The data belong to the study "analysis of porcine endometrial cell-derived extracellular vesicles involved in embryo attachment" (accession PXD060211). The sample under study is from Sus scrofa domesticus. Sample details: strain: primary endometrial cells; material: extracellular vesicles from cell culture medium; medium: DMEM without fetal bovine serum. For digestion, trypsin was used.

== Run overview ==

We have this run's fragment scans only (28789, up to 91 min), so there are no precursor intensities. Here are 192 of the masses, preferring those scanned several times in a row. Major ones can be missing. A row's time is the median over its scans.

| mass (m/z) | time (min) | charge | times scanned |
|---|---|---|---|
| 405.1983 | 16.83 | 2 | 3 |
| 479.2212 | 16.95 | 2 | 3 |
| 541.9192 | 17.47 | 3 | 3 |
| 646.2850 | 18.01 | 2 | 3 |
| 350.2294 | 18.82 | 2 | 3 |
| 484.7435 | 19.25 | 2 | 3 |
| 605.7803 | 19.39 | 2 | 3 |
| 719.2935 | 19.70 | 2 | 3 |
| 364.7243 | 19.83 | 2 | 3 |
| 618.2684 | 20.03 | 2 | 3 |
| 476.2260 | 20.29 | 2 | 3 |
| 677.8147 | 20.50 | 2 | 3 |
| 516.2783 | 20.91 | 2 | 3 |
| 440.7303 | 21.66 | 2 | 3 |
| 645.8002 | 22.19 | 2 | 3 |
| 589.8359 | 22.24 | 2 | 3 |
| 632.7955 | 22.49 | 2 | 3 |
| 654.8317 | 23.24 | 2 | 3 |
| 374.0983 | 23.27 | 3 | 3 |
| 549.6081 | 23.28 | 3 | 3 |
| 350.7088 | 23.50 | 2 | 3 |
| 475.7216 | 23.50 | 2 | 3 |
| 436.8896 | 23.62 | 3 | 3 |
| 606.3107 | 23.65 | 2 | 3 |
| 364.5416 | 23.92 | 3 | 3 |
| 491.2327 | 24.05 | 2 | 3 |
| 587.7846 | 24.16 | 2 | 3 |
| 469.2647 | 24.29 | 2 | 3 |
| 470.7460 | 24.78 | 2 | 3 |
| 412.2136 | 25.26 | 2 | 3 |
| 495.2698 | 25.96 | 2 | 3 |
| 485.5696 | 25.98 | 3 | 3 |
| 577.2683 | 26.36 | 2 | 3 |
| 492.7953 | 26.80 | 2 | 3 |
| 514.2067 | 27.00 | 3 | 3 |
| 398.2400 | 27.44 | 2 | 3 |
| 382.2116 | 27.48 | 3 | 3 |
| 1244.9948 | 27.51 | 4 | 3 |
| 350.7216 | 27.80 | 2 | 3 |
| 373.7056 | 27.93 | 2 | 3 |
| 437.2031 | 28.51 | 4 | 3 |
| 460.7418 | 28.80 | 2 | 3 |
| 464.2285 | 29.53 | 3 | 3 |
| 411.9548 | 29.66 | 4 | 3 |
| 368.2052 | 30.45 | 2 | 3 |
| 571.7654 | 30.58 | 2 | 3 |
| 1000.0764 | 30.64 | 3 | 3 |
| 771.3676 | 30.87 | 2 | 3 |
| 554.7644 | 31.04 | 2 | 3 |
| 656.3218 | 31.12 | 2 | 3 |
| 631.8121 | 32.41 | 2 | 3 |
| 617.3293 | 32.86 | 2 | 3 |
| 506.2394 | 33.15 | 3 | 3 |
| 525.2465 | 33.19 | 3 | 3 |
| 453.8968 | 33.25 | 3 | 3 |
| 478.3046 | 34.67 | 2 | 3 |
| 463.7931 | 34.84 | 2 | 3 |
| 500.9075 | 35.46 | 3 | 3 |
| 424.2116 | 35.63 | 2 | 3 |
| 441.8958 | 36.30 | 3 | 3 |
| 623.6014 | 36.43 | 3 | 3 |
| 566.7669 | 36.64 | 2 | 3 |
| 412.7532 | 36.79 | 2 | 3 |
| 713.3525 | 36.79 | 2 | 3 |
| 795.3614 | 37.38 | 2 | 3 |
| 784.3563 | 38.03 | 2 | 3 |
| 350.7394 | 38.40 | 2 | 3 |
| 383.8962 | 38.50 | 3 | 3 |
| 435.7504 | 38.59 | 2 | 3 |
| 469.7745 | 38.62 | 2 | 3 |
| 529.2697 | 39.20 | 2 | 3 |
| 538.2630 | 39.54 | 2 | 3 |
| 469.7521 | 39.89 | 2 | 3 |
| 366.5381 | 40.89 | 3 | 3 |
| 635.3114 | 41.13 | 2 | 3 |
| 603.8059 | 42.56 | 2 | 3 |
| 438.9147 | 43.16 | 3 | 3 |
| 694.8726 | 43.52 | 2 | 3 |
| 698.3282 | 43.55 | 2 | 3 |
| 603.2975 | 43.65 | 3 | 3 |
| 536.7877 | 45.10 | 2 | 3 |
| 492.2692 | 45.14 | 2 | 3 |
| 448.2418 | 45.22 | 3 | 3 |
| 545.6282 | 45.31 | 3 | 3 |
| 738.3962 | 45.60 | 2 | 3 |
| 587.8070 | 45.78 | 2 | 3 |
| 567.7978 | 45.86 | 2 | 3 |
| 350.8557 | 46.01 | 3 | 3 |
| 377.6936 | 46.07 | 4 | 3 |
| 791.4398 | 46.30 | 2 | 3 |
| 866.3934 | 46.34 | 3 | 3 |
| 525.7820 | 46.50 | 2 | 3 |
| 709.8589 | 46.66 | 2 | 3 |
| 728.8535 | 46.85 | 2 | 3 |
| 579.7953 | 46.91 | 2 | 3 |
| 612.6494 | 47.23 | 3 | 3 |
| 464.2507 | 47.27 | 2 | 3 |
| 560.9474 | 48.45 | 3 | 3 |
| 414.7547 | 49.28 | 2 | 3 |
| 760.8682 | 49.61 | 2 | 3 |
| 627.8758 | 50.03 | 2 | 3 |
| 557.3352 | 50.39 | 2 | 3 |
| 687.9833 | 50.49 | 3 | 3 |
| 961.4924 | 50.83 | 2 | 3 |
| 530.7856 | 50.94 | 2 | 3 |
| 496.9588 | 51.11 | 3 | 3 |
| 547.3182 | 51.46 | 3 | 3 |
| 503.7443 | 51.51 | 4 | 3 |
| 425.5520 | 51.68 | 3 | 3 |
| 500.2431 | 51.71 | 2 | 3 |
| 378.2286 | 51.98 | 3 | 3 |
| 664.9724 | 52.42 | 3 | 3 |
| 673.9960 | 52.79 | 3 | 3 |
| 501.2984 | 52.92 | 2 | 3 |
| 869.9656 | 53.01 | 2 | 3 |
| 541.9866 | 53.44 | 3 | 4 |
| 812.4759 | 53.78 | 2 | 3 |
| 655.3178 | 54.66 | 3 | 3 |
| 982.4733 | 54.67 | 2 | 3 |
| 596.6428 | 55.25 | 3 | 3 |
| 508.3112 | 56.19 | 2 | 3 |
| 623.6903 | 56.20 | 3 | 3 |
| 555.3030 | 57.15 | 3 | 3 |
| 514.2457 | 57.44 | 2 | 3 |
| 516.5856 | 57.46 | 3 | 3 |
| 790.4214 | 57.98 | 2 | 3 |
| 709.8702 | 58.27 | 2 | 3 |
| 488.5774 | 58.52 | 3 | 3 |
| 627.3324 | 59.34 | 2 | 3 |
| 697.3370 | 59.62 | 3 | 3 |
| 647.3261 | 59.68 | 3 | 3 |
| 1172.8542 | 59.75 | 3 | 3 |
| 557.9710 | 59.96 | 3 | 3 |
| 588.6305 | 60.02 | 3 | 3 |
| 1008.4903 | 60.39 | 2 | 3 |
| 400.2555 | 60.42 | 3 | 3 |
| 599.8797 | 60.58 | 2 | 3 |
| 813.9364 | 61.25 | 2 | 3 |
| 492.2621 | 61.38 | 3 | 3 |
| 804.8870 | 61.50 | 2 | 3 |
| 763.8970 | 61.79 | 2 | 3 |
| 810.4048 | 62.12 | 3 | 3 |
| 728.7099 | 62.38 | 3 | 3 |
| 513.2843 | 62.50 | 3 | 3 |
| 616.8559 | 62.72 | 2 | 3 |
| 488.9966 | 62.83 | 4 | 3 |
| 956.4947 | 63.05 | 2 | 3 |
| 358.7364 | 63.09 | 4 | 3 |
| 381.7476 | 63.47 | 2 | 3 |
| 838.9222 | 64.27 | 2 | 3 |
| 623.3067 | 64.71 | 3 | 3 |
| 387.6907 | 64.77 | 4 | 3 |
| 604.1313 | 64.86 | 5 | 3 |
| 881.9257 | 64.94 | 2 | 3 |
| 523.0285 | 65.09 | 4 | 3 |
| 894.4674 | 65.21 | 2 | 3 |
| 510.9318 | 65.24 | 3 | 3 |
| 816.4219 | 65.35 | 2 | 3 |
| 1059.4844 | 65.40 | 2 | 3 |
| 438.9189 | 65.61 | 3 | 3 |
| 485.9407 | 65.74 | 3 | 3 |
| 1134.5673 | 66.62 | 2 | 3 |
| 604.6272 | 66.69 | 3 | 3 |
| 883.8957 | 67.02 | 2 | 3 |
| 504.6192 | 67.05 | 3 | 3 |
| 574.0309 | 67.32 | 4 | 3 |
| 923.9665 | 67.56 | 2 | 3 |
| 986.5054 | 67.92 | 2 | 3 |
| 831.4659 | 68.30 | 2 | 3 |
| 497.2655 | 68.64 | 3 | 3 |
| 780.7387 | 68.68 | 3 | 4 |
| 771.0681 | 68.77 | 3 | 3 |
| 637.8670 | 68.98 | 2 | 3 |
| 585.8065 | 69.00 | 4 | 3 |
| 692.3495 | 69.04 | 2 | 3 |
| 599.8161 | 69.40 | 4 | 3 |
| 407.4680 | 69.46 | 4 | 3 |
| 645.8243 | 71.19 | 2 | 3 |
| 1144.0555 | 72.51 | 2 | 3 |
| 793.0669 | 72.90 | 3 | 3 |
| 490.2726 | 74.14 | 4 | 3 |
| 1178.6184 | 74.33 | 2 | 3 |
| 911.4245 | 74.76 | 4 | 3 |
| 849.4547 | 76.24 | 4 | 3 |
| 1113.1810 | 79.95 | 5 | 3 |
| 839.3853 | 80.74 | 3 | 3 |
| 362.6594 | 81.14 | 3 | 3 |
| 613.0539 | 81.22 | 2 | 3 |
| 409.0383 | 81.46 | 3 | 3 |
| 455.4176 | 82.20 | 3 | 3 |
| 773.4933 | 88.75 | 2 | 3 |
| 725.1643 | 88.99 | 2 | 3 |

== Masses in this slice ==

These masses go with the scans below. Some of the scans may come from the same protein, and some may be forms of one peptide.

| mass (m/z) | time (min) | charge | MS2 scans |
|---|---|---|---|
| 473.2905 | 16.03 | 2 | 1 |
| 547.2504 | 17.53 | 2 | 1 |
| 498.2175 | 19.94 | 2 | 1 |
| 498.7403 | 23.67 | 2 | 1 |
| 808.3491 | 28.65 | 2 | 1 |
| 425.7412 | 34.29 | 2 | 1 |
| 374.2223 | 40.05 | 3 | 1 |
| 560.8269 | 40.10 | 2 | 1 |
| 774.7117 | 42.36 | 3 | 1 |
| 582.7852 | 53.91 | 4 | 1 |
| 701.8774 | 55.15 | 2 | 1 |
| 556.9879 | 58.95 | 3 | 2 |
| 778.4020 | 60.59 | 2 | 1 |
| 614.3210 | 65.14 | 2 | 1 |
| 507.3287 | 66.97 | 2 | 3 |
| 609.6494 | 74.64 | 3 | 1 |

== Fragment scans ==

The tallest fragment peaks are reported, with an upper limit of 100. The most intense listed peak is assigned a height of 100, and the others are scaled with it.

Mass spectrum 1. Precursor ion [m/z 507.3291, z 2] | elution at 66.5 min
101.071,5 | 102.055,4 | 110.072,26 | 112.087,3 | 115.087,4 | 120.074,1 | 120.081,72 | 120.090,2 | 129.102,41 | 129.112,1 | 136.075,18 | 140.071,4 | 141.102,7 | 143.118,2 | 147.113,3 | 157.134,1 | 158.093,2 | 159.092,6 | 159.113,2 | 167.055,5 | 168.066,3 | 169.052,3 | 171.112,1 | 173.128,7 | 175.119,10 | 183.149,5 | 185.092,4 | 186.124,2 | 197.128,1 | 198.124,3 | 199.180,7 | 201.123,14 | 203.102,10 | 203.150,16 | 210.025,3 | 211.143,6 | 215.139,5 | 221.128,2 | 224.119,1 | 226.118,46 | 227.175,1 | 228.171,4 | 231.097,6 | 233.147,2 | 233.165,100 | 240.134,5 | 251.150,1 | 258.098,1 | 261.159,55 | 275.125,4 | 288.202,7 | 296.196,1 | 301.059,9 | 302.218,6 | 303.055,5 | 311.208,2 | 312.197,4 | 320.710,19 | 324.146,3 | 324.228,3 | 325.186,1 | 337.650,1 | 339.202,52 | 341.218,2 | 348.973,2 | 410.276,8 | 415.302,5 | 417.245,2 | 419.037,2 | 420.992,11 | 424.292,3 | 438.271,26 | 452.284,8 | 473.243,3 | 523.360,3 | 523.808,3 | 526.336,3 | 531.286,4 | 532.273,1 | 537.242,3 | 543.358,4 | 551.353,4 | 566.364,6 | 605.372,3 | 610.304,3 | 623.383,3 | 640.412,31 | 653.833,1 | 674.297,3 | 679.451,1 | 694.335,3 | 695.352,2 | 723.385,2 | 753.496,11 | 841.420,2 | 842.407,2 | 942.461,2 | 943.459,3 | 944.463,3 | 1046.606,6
Sequence: ILWVKLNK [0.35]
From: Titin (A0A480SN35), if the peptide is right
Ions assigned:
129.102	y1-H2O
147.113	y1
159.092	immonium W
199.180	a2
227.175	b2
261.159	y2
312.197	b5-NH3++
320.710	b5++
623.383	b5-NH3
640.412	b5
753.496	b6

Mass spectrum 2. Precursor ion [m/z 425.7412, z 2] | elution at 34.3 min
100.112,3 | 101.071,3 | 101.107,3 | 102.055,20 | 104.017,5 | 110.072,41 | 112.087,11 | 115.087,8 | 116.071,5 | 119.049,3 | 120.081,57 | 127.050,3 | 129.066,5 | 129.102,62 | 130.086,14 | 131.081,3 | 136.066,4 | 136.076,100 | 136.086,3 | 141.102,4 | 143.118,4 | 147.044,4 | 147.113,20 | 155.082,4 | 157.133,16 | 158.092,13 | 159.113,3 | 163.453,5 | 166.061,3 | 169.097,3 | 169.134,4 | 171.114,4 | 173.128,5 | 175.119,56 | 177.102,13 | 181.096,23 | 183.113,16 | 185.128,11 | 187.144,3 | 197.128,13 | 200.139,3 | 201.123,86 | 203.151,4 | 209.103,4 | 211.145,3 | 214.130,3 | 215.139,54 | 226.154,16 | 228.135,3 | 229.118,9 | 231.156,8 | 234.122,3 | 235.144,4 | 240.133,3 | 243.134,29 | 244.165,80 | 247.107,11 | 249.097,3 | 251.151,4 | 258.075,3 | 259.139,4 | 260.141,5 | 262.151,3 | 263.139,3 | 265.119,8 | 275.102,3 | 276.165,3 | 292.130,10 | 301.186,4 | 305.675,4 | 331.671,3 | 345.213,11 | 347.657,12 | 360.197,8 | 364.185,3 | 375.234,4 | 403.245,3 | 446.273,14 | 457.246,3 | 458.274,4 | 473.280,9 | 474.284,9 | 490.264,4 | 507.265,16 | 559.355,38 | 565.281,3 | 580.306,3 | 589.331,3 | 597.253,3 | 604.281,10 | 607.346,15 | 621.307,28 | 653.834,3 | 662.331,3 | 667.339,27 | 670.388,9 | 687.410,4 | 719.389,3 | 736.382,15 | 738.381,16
Sequence: YQLAVTR [0.99]
From: Amine oxidase (A0A480TJ91)
Ions assigned:
101.071	immonium Q
112.087	immonium R-NH3
136.076	immonium Y
158.092	y1-NH3
175.119	y1
259.139	y2-NH3
275.102	b2-NH3
276.165	y2
292.130	b2
375.234	y3
446.273	y4
559.355	y5
670.388	y6-NH3
687.410	y6

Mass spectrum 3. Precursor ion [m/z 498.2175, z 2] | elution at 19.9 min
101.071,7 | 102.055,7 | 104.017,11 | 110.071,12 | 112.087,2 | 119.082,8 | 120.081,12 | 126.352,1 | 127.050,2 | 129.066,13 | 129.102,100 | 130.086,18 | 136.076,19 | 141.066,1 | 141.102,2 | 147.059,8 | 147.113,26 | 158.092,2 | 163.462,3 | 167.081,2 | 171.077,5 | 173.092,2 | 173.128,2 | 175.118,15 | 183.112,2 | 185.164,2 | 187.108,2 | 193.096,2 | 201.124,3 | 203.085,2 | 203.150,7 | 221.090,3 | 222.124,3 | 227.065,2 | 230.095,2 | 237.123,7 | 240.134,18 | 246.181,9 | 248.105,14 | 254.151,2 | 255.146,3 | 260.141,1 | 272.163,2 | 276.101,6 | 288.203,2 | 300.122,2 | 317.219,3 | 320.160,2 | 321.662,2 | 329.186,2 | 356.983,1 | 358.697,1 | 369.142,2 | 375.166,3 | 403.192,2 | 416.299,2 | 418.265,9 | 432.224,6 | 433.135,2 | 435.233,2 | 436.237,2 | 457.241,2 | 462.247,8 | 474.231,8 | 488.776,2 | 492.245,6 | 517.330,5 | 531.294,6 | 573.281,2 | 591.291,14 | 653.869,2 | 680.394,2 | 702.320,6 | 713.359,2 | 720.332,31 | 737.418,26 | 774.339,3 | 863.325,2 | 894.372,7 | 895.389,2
Sequence: TC[+71.0371]EEC[+71.0371]LR [0.90]
From: PSI domain-containing protein (A0A8D0MVN6)
Ions assigned:
102.055	immonium E
112.087	immonium R-NH3
158.092	y1-NH3
175.118	y1
248.105	a2
276.101	b2
288.203	y2
462.247	y3
573.281	y4-H2O
591.291	y4
702.320	y5-H2O
720.332	y5
894.372	y6
Likely interfering peptide: EKGYVTAVK (2+, m/z 497.78): y1 147.113, y2 246.181, y3 317.219, y4 418.265, y5 517.330, y6 680.394, y7 737.418

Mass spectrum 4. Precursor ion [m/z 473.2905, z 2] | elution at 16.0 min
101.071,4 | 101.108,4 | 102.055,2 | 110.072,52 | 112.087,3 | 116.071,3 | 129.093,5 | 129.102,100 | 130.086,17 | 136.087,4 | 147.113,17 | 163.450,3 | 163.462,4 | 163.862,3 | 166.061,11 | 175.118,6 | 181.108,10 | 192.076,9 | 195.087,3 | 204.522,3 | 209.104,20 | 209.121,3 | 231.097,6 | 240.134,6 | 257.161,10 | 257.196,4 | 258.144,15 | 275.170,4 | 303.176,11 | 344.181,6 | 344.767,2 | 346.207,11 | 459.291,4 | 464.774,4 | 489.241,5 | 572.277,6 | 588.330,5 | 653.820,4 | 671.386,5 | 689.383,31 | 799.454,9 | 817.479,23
Sequence: KKTELAQK [0.99]
From: IST1 homolog (IST1, A0A4X1SL34)
Ions assigned:
101.071	immonium Q
101.108	a1
102.055	immonium E
129.102	y1-H2O
130.086	y1-NH3
147.113	y1
257.161	y2-H2O
257.196	b2
258.144	y2-NH3
275.170	y2
344.181	int. TEL
346.207	y3
459.291	y4
464.774	parent-NH3++
588.330	y5
689.383	y6
799.454	b7
817.479	y7

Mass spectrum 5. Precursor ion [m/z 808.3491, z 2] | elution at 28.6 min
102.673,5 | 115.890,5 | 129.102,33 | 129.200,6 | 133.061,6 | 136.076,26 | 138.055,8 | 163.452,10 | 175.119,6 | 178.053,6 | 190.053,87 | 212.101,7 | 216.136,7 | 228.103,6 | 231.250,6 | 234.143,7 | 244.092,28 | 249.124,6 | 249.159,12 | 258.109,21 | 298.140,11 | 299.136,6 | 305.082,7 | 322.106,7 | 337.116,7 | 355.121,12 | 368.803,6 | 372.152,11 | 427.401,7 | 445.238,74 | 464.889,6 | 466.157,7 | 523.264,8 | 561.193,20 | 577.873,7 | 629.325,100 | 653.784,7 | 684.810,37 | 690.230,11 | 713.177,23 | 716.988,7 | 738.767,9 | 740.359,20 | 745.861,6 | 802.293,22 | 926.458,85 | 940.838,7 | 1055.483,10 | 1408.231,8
Sequence: (ac)-M(ox)DQQEPAEPSPNSK [0.99]
From: ADP-sugar pyrophosphatase (NUDT5, A0A480XE17)
Ions assigned:
129.102	y1-H2O
190.053	b1
212.101	int. PN
216.136	y2-H2O
234.143	y2
244.092	int. DQ
258.109	int. QE
298.140	int. EPA
299.136	int. SPN
305.082	b2
372.152	int. DQQ
445.238	y4
561.193	b4
629.325	y6
690.230	b5
740.359	y7-H2O
926.458	y9
1055.483	y10

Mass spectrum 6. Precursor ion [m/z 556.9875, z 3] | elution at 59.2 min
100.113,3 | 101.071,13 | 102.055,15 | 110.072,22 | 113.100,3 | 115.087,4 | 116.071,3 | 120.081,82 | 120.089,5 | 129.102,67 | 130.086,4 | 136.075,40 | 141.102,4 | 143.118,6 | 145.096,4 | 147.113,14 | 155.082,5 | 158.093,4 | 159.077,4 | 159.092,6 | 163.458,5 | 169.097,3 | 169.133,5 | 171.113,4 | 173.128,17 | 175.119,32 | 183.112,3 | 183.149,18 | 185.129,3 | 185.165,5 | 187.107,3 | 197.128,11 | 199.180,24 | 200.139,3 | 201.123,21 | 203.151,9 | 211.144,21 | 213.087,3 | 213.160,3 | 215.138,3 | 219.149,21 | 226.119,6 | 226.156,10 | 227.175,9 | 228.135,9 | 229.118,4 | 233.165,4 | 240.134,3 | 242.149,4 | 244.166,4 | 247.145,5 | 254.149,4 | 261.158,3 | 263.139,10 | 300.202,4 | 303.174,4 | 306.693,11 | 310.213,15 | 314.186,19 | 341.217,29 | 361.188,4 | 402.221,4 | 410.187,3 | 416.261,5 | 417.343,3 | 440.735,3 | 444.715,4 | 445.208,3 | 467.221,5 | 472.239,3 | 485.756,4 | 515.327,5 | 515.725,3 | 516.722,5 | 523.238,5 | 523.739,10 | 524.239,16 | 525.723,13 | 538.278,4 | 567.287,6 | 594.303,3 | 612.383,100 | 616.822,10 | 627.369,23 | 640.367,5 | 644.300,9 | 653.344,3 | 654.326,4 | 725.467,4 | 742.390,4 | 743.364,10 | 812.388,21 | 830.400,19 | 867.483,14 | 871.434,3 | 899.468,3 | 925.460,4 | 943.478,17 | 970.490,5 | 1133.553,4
Sequence: KGQSADGVSIIPVLQR via the M+1 peak [0.99]
From: ADP-sugar pyrophosphatase (NUDT5, A0A480XE17)
Ions assigned:
101.071	immonium Q
158.093	y1-NH3
169.097	b2-NH3
175.119	y1
303.174	y2
306.693	y5++
310.213	int. IPV
314.186	b3
341.217	int. VLQ
416.261	y3
472.239	b10++
515.327	y4
612.383	y5
644.300	b7
725.467	y6
743.364	b8
812.388	b9-H2O
830.400	b9
925.460	b10-H2O
943.478	b10

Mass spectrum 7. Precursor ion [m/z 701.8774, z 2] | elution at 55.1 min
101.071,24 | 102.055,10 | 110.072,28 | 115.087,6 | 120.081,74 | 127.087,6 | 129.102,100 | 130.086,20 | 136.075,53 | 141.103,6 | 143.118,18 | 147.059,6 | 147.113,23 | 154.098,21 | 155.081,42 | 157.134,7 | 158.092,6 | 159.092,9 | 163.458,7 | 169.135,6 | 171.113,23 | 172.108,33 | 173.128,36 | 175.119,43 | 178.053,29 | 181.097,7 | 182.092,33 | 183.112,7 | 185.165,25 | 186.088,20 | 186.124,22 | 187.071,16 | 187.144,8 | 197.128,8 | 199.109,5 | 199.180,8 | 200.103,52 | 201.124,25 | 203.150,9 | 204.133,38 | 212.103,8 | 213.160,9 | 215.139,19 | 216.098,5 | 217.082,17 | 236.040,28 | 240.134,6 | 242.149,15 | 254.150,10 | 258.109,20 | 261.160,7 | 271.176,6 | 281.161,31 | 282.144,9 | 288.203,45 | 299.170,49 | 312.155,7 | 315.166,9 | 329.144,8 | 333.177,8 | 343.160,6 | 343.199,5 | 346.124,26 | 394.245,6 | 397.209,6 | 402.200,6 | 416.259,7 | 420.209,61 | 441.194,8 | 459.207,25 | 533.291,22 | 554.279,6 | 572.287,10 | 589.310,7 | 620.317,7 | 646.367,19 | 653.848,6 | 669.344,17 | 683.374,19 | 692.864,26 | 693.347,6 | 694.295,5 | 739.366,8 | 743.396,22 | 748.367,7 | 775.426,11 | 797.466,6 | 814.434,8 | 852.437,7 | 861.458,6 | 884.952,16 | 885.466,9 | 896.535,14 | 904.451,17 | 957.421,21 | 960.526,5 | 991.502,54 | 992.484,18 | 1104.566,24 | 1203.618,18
Sequence: QAVISEELISEGK [0.99]
From: ADP-sugar pyrophosphatase (NUDT5, A0A480XE17)
Ions assigned:
101.071	a1
102.055	immonium E
129.102	y1-H2O
130.086	y1-NH3
147.113	y1
172.108	a2
182.092	b2-H2O
186.124	y2-H2O
200.103	b2
204.133	y2
271.176	a3
281.161	b3-H2O
282.144	b3-NH3
299.170	b3
315.166	y3-H2O
333.177	y3
346.124	int. SEE
394.245	b4-H2O
402.200	y4-H2O
420.209	y4
459.207	int. ISEE
533.291	y5
646.367	y6
692.864	parent-H2O++
739.366	b7-H2O
775.426	y7
852.437	b8-H2O
904.451	y8
991.502	y9
1104.566	y10

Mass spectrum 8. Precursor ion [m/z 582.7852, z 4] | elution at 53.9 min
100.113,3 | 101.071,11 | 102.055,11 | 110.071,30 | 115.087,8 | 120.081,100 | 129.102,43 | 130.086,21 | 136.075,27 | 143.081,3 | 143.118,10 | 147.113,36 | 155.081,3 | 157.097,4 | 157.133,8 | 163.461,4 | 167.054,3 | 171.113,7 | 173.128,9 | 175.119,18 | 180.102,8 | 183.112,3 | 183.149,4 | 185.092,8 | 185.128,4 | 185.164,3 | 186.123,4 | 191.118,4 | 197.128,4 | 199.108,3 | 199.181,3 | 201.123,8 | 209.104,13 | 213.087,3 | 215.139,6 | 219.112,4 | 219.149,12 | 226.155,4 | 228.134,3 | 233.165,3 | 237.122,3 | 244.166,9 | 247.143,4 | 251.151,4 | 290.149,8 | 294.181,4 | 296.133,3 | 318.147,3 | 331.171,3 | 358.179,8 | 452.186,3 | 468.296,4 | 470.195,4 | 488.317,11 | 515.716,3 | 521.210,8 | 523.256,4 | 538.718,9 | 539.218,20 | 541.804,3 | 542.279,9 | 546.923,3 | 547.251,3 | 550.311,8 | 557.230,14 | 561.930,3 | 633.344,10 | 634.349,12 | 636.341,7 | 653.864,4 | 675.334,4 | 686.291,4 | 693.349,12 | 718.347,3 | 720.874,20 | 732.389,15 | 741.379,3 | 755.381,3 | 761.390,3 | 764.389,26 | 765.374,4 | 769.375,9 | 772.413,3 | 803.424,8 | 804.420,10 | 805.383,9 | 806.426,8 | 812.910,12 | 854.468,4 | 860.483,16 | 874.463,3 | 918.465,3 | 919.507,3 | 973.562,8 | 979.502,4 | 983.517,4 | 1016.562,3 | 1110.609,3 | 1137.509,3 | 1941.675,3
Sequence: HASSSSFPSGGSEHLKEDLSLR [0.99]
From: Glutaredoxin 3 (A0A8D1IYL5)
Ions assigned:
102.055	immonium E
110.071	immonium H
120.081	immonium F
157.097	int. PS-CO
173.128	int. LS-CO
175.119	y1
183.112	int. LS-H2O
185.092	int. PS
201.123	int. LS
209.104	b2
251.151	int. HL
296.133	b3
358.179	y6-NH3++
452.186	b5-H2O
470.195	b5
488.317	y4
539.218	b6-H2O
542.279	y15+++
557.230	b6
686.291	b7-H2O
720.874	y13++
732.389	y6
755.381	y14-H2O++
764.389	y14++
812.910	y15++
860.483	y7
973.562	y8
1110.609	y9

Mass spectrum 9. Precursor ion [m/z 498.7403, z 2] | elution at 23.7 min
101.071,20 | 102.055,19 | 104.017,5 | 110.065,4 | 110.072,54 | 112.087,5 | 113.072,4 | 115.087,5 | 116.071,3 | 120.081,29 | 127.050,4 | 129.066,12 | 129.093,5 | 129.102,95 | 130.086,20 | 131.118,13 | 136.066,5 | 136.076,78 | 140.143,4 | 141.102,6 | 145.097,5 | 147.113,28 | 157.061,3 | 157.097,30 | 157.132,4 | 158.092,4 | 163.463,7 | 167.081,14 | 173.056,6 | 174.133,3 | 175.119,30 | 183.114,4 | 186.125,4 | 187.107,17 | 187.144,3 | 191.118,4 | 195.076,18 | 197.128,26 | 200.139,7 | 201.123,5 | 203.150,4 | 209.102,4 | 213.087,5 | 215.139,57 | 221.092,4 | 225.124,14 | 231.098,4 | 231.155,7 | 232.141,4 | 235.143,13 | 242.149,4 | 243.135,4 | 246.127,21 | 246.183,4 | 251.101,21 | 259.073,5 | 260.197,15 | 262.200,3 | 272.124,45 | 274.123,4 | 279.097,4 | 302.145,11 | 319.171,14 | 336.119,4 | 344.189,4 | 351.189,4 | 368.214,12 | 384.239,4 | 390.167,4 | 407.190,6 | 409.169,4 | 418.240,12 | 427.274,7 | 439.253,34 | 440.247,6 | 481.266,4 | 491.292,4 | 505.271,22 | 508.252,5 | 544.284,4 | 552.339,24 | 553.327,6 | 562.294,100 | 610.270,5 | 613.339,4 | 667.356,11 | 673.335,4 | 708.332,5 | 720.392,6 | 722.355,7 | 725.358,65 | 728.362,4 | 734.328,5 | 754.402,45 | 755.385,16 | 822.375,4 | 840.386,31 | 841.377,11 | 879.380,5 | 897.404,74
Sequence: VGDYGSVSGR [0.99]
From: Cathepsin Z (CTSZ, A0A8D1YL28)
Ions assigned:
112.087	immonium R-NH3
129.102	a2
136.076	immonium Y
157.097	b2
158.092	y1-NH3
173.056	int. GD
175.119	y1
187.107	int. SV
221.092	int. YG
232.141	y2
251.101	int. DY-CO
272.124	b3
279.097	int. DY
302.145	y3-NH3
319.171	y3
336.119	int. GDY
407.190	int. YGSV
418.240	y4
505.271	y5
544.284	y6-H2O
562.294	y6
708.332	y7-NH3
725.358	y7
840.386	y8
897.404	y9

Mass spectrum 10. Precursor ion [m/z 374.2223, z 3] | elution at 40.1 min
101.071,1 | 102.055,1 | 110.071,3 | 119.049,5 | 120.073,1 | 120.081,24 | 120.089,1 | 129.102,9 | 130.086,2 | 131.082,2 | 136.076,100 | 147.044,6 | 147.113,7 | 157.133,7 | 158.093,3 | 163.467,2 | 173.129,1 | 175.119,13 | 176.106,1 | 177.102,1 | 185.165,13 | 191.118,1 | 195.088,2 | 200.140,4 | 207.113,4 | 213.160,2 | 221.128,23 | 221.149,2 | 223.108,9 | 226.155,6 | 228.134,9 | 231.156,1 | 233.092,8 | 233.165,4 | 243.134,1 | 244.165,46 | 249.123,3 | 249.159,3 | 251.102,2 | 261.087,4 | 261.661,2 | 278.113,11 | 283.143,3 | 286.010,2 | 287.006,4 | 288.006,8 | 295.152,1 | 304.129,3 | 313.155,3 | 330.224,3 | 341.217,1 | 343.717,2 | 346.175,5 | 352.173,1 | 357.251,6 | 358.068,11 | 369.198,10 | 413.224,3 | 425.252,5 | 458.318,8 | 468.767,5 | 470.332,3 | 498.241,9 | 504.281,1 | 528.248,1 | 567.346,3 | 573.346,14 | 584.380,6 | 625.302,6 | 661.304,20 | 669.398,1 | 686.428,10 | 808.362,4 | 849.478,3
Sequence: ITGYIIERR [0.95]
From: Titin (A0A480SN35)
Ions assigned:
102.055	immonium E
136.076	immonium Y
158.093	y1-NH3
175.119	y1
244.165	a3
343.717	y5++
425.252	y6++
504.281	y8++
573.346	y4
669.398	y5-NH3
686.428	y5

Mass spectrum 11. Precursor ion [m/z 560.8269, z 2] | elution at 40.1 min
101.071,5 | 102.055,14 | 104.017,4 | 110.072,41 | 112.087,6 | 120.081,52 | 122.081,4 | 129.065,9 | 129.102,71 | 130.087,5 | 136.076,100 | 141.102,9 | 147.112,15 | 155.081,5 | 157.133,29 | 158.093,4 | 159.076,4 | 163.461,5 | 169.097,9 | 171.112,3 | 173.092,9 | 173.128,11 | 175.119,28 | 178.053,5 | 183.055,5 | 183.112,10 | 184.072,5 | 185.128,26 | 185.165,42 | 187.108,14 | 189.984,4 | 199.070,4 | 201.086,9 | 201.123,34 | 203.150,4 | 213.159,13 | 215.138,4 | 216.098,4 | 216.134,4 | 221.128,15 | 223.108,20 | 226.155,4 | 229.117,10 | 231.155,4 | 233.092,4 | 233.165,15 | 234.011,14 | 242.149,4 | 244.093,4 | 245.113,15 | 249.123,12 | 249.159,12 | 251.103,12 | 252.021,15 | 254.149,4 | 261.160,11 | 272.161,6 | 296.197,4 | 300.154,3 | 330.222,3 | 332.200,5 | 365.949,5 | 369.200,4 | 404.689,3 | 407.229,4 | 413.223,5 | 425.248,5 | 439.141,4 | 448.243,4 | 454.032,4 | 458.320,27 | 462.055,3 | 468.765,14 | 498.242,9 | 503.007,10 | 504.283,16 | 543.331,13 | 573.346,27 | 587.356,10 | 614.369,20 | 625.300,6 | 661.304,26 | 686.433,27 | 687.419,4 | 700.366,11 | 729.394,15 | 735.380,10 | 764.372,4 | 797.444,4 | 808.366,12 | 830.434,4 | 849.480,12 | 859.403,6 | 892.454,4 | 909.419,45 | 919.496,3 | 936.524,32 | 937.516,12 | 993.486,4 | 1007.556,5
The same neutral mass as scan 10, at another charge and at about the same time. The peaks in common include scan 10's y1, y4, y5, y6++ and y8++.
Sequence: ITGYIIERR [0.95]
From: Titin (A0A480SN35)
Ions assigned:
102.055	immonium E
112.087	immonium R-NH3
136.076	immonium Y
158.093	y1-NH3
175.119	y1
215.138	b2
254.149	b3-H2O
272.161	b3
425.248	y6++
504.283	y8++
573.346	y4
686.433	y5
849.480	y6
1007.556	y8
Likely interfering peptide: LVTFYEGHR (2+, m/z 561.29): b2 213.159, y3 369.200, y4 498.242, y5 661.304, y6 808.366, y7 909.419

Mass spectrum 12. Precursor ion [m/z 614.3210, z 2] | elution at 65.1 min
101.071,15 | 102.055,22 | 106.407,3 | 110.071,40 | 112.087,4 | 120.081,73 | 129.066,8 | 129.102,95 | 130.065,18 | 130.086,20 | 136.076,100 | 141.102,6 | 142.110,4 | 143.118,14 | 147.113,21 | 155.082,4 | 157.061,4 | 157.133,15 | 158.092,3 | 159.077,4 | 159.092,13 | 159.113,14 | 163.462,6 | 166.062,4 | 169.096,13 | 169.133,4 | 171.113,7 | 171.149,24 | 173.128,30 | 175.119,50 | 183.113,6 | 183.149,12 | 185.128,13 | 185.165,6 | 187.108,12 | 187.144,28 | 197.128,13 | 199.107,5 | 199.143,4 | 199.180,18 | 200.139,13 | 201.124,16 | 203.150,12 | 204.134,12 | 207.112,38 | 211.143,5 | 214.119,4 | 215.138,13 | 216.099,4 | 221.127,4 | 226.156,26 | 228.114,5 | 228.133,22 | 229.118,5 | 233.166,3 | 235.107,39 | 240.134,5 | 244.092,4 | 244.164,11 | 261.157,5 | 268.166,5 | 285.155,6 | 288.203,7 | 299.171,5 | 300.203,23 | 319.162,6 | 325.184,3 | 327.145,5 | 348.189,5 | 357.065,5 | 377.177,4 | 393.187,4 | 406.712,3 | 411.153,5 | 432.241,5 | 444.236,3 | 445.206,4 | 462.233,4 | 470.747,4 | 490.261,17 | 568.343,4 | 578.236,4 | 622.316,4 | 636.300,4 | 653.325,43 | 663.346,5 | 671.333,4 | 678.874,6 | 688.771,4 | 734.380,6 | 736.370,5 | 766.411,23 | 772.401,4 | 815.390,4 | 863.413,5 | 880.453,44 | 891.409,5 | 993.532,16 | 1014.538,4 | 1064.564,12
Sequence: YAINIYLSDR [0.99]
From: Polypeptide N-acetylgalactosaminyltransferase (GALNT4, A0A8D0U8X5)
Ions assigned:
112.087	immonium R-NH3
136.076	immonium Y
158.092	y1-NH3
175.119	y1
207.112	a2
235.107	b2
299.171	int. AIN
348.189	b3
377.177	y3
445.206	b4-NH3
462.233	b4
490.261	y4
636.300	y5-NH3
653.325	y5
766.411	y6
880.453	y7
993.532	y8
1064.564	y9

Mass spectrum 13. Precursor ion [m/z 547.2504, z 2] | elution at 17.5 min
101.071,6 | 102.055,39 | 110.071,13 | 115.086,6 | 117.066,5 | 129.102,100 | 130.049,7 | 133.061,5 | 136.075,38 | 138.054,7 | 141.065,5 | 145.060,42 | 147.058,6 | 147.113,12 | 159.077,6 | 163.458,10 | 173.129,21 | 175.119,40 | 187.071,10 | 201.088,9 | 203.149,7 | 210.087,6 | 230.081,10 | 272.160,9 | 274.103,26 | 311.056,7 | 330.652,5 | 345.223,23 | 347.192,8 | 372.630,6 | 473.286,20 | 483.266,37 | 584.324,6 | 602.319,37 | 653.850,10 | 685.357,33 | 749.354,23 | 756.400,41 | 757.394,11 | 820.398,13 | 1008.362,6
Sequence: SGEAM(ox)EQGLR [0.99]
From: Uracil phosphoribosyltransferase homolog (UPRT, A0A8D0PPS8)
Ions assigned:
101.071	immonium Q
102.055	immonium E
117.066	a2
145.060	b2
175.119	y1
274.103	b3
345.223	y3
473.286	y4
602.319	y5
685.357	y6-CH4SO
749.354	y6
756.400	y7-CH4SO
820.398	y7

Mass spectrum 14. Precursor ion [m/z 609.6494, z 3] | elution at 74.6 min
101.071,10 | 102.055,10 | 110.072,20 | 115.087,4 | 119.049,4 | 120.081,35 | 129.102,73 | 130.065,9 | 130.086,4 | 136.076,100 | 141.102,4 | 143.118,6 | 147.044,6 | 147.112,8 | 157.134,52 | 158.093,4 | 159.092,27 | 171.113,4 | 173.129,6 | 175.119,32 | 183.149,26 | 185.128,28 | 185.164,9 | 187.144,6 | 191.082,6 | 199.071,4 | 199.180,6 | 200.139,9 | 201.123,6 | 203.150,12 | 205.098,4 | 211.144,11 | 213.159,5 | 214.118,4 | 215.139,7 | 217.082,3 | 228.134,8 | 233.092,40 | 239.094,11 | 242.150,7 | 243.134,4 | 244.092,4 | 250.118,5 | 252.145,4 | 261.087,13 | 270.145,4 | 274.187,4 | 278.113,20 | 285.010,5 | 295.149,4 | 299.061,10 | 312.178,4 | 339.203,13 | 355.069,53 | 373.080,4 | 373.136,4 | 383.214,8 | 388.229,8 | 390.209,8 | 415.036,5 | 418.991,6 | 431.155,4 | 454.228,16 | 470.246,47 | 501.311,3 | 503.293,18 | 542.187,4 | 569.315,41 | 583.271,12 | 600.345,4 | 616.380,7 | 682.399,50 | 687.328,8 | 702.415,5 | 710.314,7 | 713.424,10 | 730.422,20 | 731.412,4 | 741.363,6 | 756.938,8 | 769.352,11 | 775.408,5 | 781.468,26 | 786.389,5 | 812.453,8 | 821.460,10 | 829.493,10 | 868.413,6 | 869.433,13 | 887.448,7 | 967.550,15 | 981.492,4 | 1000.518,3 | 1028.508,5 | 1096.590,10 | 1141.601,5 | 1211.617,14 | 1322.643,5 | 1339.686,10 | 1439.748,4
Sequence: unknown

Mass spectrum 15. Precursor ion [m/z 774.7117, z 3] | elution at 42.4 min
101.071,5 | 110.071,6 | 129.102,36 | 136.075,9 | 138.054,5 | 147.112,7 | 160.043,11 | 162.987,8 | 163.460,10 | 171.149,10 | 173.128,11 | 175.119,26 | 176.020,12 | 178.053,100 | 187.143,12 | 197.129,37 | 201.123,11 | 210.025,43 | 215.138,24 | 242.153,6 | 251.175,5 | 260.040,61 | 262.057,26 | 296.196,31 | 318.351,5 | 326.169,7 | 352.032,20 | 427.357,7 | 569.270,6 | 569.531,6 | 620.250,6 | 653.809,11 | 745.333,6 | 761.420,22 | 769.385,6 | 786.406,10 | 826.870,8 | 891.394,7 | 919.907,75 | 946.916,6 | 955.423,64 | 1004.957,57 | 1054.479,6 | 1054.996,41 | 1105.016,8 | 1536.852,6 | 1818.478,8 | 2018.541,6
Sequence: ITVVAGEYNTEETEPTEQRR [0.99]
From: Coagulation factor IX (F9, P16293)
Ions assigned:
101.071	immonium Q
136.075	immonium Y
173.128	int. TV-CO
175.119	y1
187.143	a2
197.129	b2-H2O
201.123	int. TV
215.138	b2
296.196	b3-H2O
745.333	y12++
769.385	y6-NH3
826.870	y13++
891.394	y14++
919.907	y15++
946.916	y16-NH3++
955.423	y16++
1004.957	y17++
1054.479	y18++
1105.016	y19++

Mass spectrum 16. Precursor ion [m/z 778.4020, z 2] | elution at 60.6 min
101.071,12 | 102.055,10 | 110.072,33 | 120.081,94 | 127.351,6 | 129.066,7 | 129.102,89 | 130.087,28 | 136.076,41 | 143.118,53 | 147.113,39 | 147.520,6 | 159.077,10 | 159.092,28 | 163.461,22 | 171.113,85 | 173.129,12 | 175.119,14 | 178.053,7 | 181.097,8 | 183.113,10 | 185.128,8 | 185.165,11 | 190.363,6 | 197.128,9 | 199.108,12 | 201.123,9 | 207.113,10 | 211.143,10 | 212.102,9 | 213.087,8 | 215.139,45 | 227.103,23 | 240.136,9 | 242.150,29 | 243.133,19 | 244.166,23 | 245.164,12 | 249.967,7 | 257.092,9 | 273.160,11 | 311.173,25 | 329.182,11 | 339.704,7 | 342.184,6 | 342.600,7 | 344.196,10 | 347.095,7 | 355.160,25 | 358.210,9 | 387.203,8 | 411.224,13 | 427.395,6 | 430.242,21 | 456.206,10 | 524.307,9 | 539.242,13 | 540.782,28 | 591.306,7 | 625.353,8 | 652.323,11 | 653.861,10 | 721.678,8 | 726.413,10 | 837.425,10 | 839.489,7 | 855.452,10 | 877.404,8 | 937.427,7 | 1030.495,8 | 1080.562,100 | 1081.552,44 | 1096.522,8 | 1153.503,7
Sequence: GLASFPEQTTITYK [0.99]
From: Sushi domain-containing protein (CD55, A0A8D1VVP0)
Ions assigned:
101.071	immonium Q
102.055	immonium E
120.081	immonium F
129.102	y1-H2O
130.087	y1-NH3
136.076	immonium Y
143.118	a2
147.113	y1
159.077	int. AS
171.113	b2
185.128	int. LA
197.128	int. TI-H2O
199.108	int. PE-CO
215.139	int. TI
227.103	int. PE
242.150	b3
311.173	b4-H2O
329.182	b4
355.160	int. PEQ
411.224	y3
456.206	int. PEQT
524.307	y4
540.782	y9++
625.353	y5
1080.562	y9

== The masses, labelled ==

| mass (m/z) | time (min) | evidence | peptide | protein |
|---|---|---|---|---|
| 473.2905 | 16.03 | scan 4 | KKTELAQK | IST1 |
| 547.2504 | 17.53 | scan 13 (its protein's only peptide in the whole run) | SGEAM(ox)EQGLR | UPRT (rests on one peptide) |
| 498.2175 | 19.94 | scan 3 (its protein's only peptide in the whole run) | TC[+71.0371]EEC[+71.0371]LR | PSI domain-containing protein (A0A8D0MVN6) (rests on one peptide) |
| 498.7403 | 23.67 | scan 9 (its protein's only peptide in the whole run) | VGDYGSVSGR | CTSZ (rests on one peptide) |
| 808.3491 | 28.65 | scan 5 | (ac)-M(ox)DQQEPAEPSPNSK | NUDT5 |
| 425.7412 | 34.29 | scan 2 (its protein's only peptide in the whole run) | YQLAVTR | Amine oxidase (A0A480TJ91) (rests on one peptide) |
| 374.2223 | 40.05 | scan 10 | ITGYIIERR | Titin (A0A480SN35) |
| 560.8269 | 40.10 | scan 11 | ITGYIIERR | Titin (A0A480SN35) |
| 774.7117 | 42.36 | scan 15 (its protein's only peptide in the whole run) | ITVVAGEYNTEETEPTEQRR | F9 (rests on one peptide) |
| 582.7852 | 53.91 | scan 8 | HASSSSFPSGGSEHLKEDLSLR | Glutaredoxin 3 (A0A8D1IYL5) |
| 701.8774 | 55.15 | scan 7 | QAVISEELISEGK | NUDT5 |
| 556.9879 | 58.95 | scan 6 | KGQSADGVSIIPVLQR via the M+1 peak | NUDT5 |
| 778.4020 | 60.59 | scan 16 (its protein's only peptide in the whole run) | GLASFPEQTTITYK | CD55 (rests on one peptide) |
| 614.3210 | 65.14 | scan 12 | YAINIYLSDR | GALNT4 |
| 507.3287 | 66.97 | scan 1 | ILWVKLNK (only a guess) | Titin (A0A480SN35), if the peptide is right |
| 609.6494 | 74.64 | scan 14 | not assigned | - |

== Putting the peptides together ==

- Scans 5, 6 and 7: 3 peptides of ADP-sugar pyrophosphatase (NUDT5, A0A480XE17). These scans cover residues 1-27 and 55-70 of its 219 residues.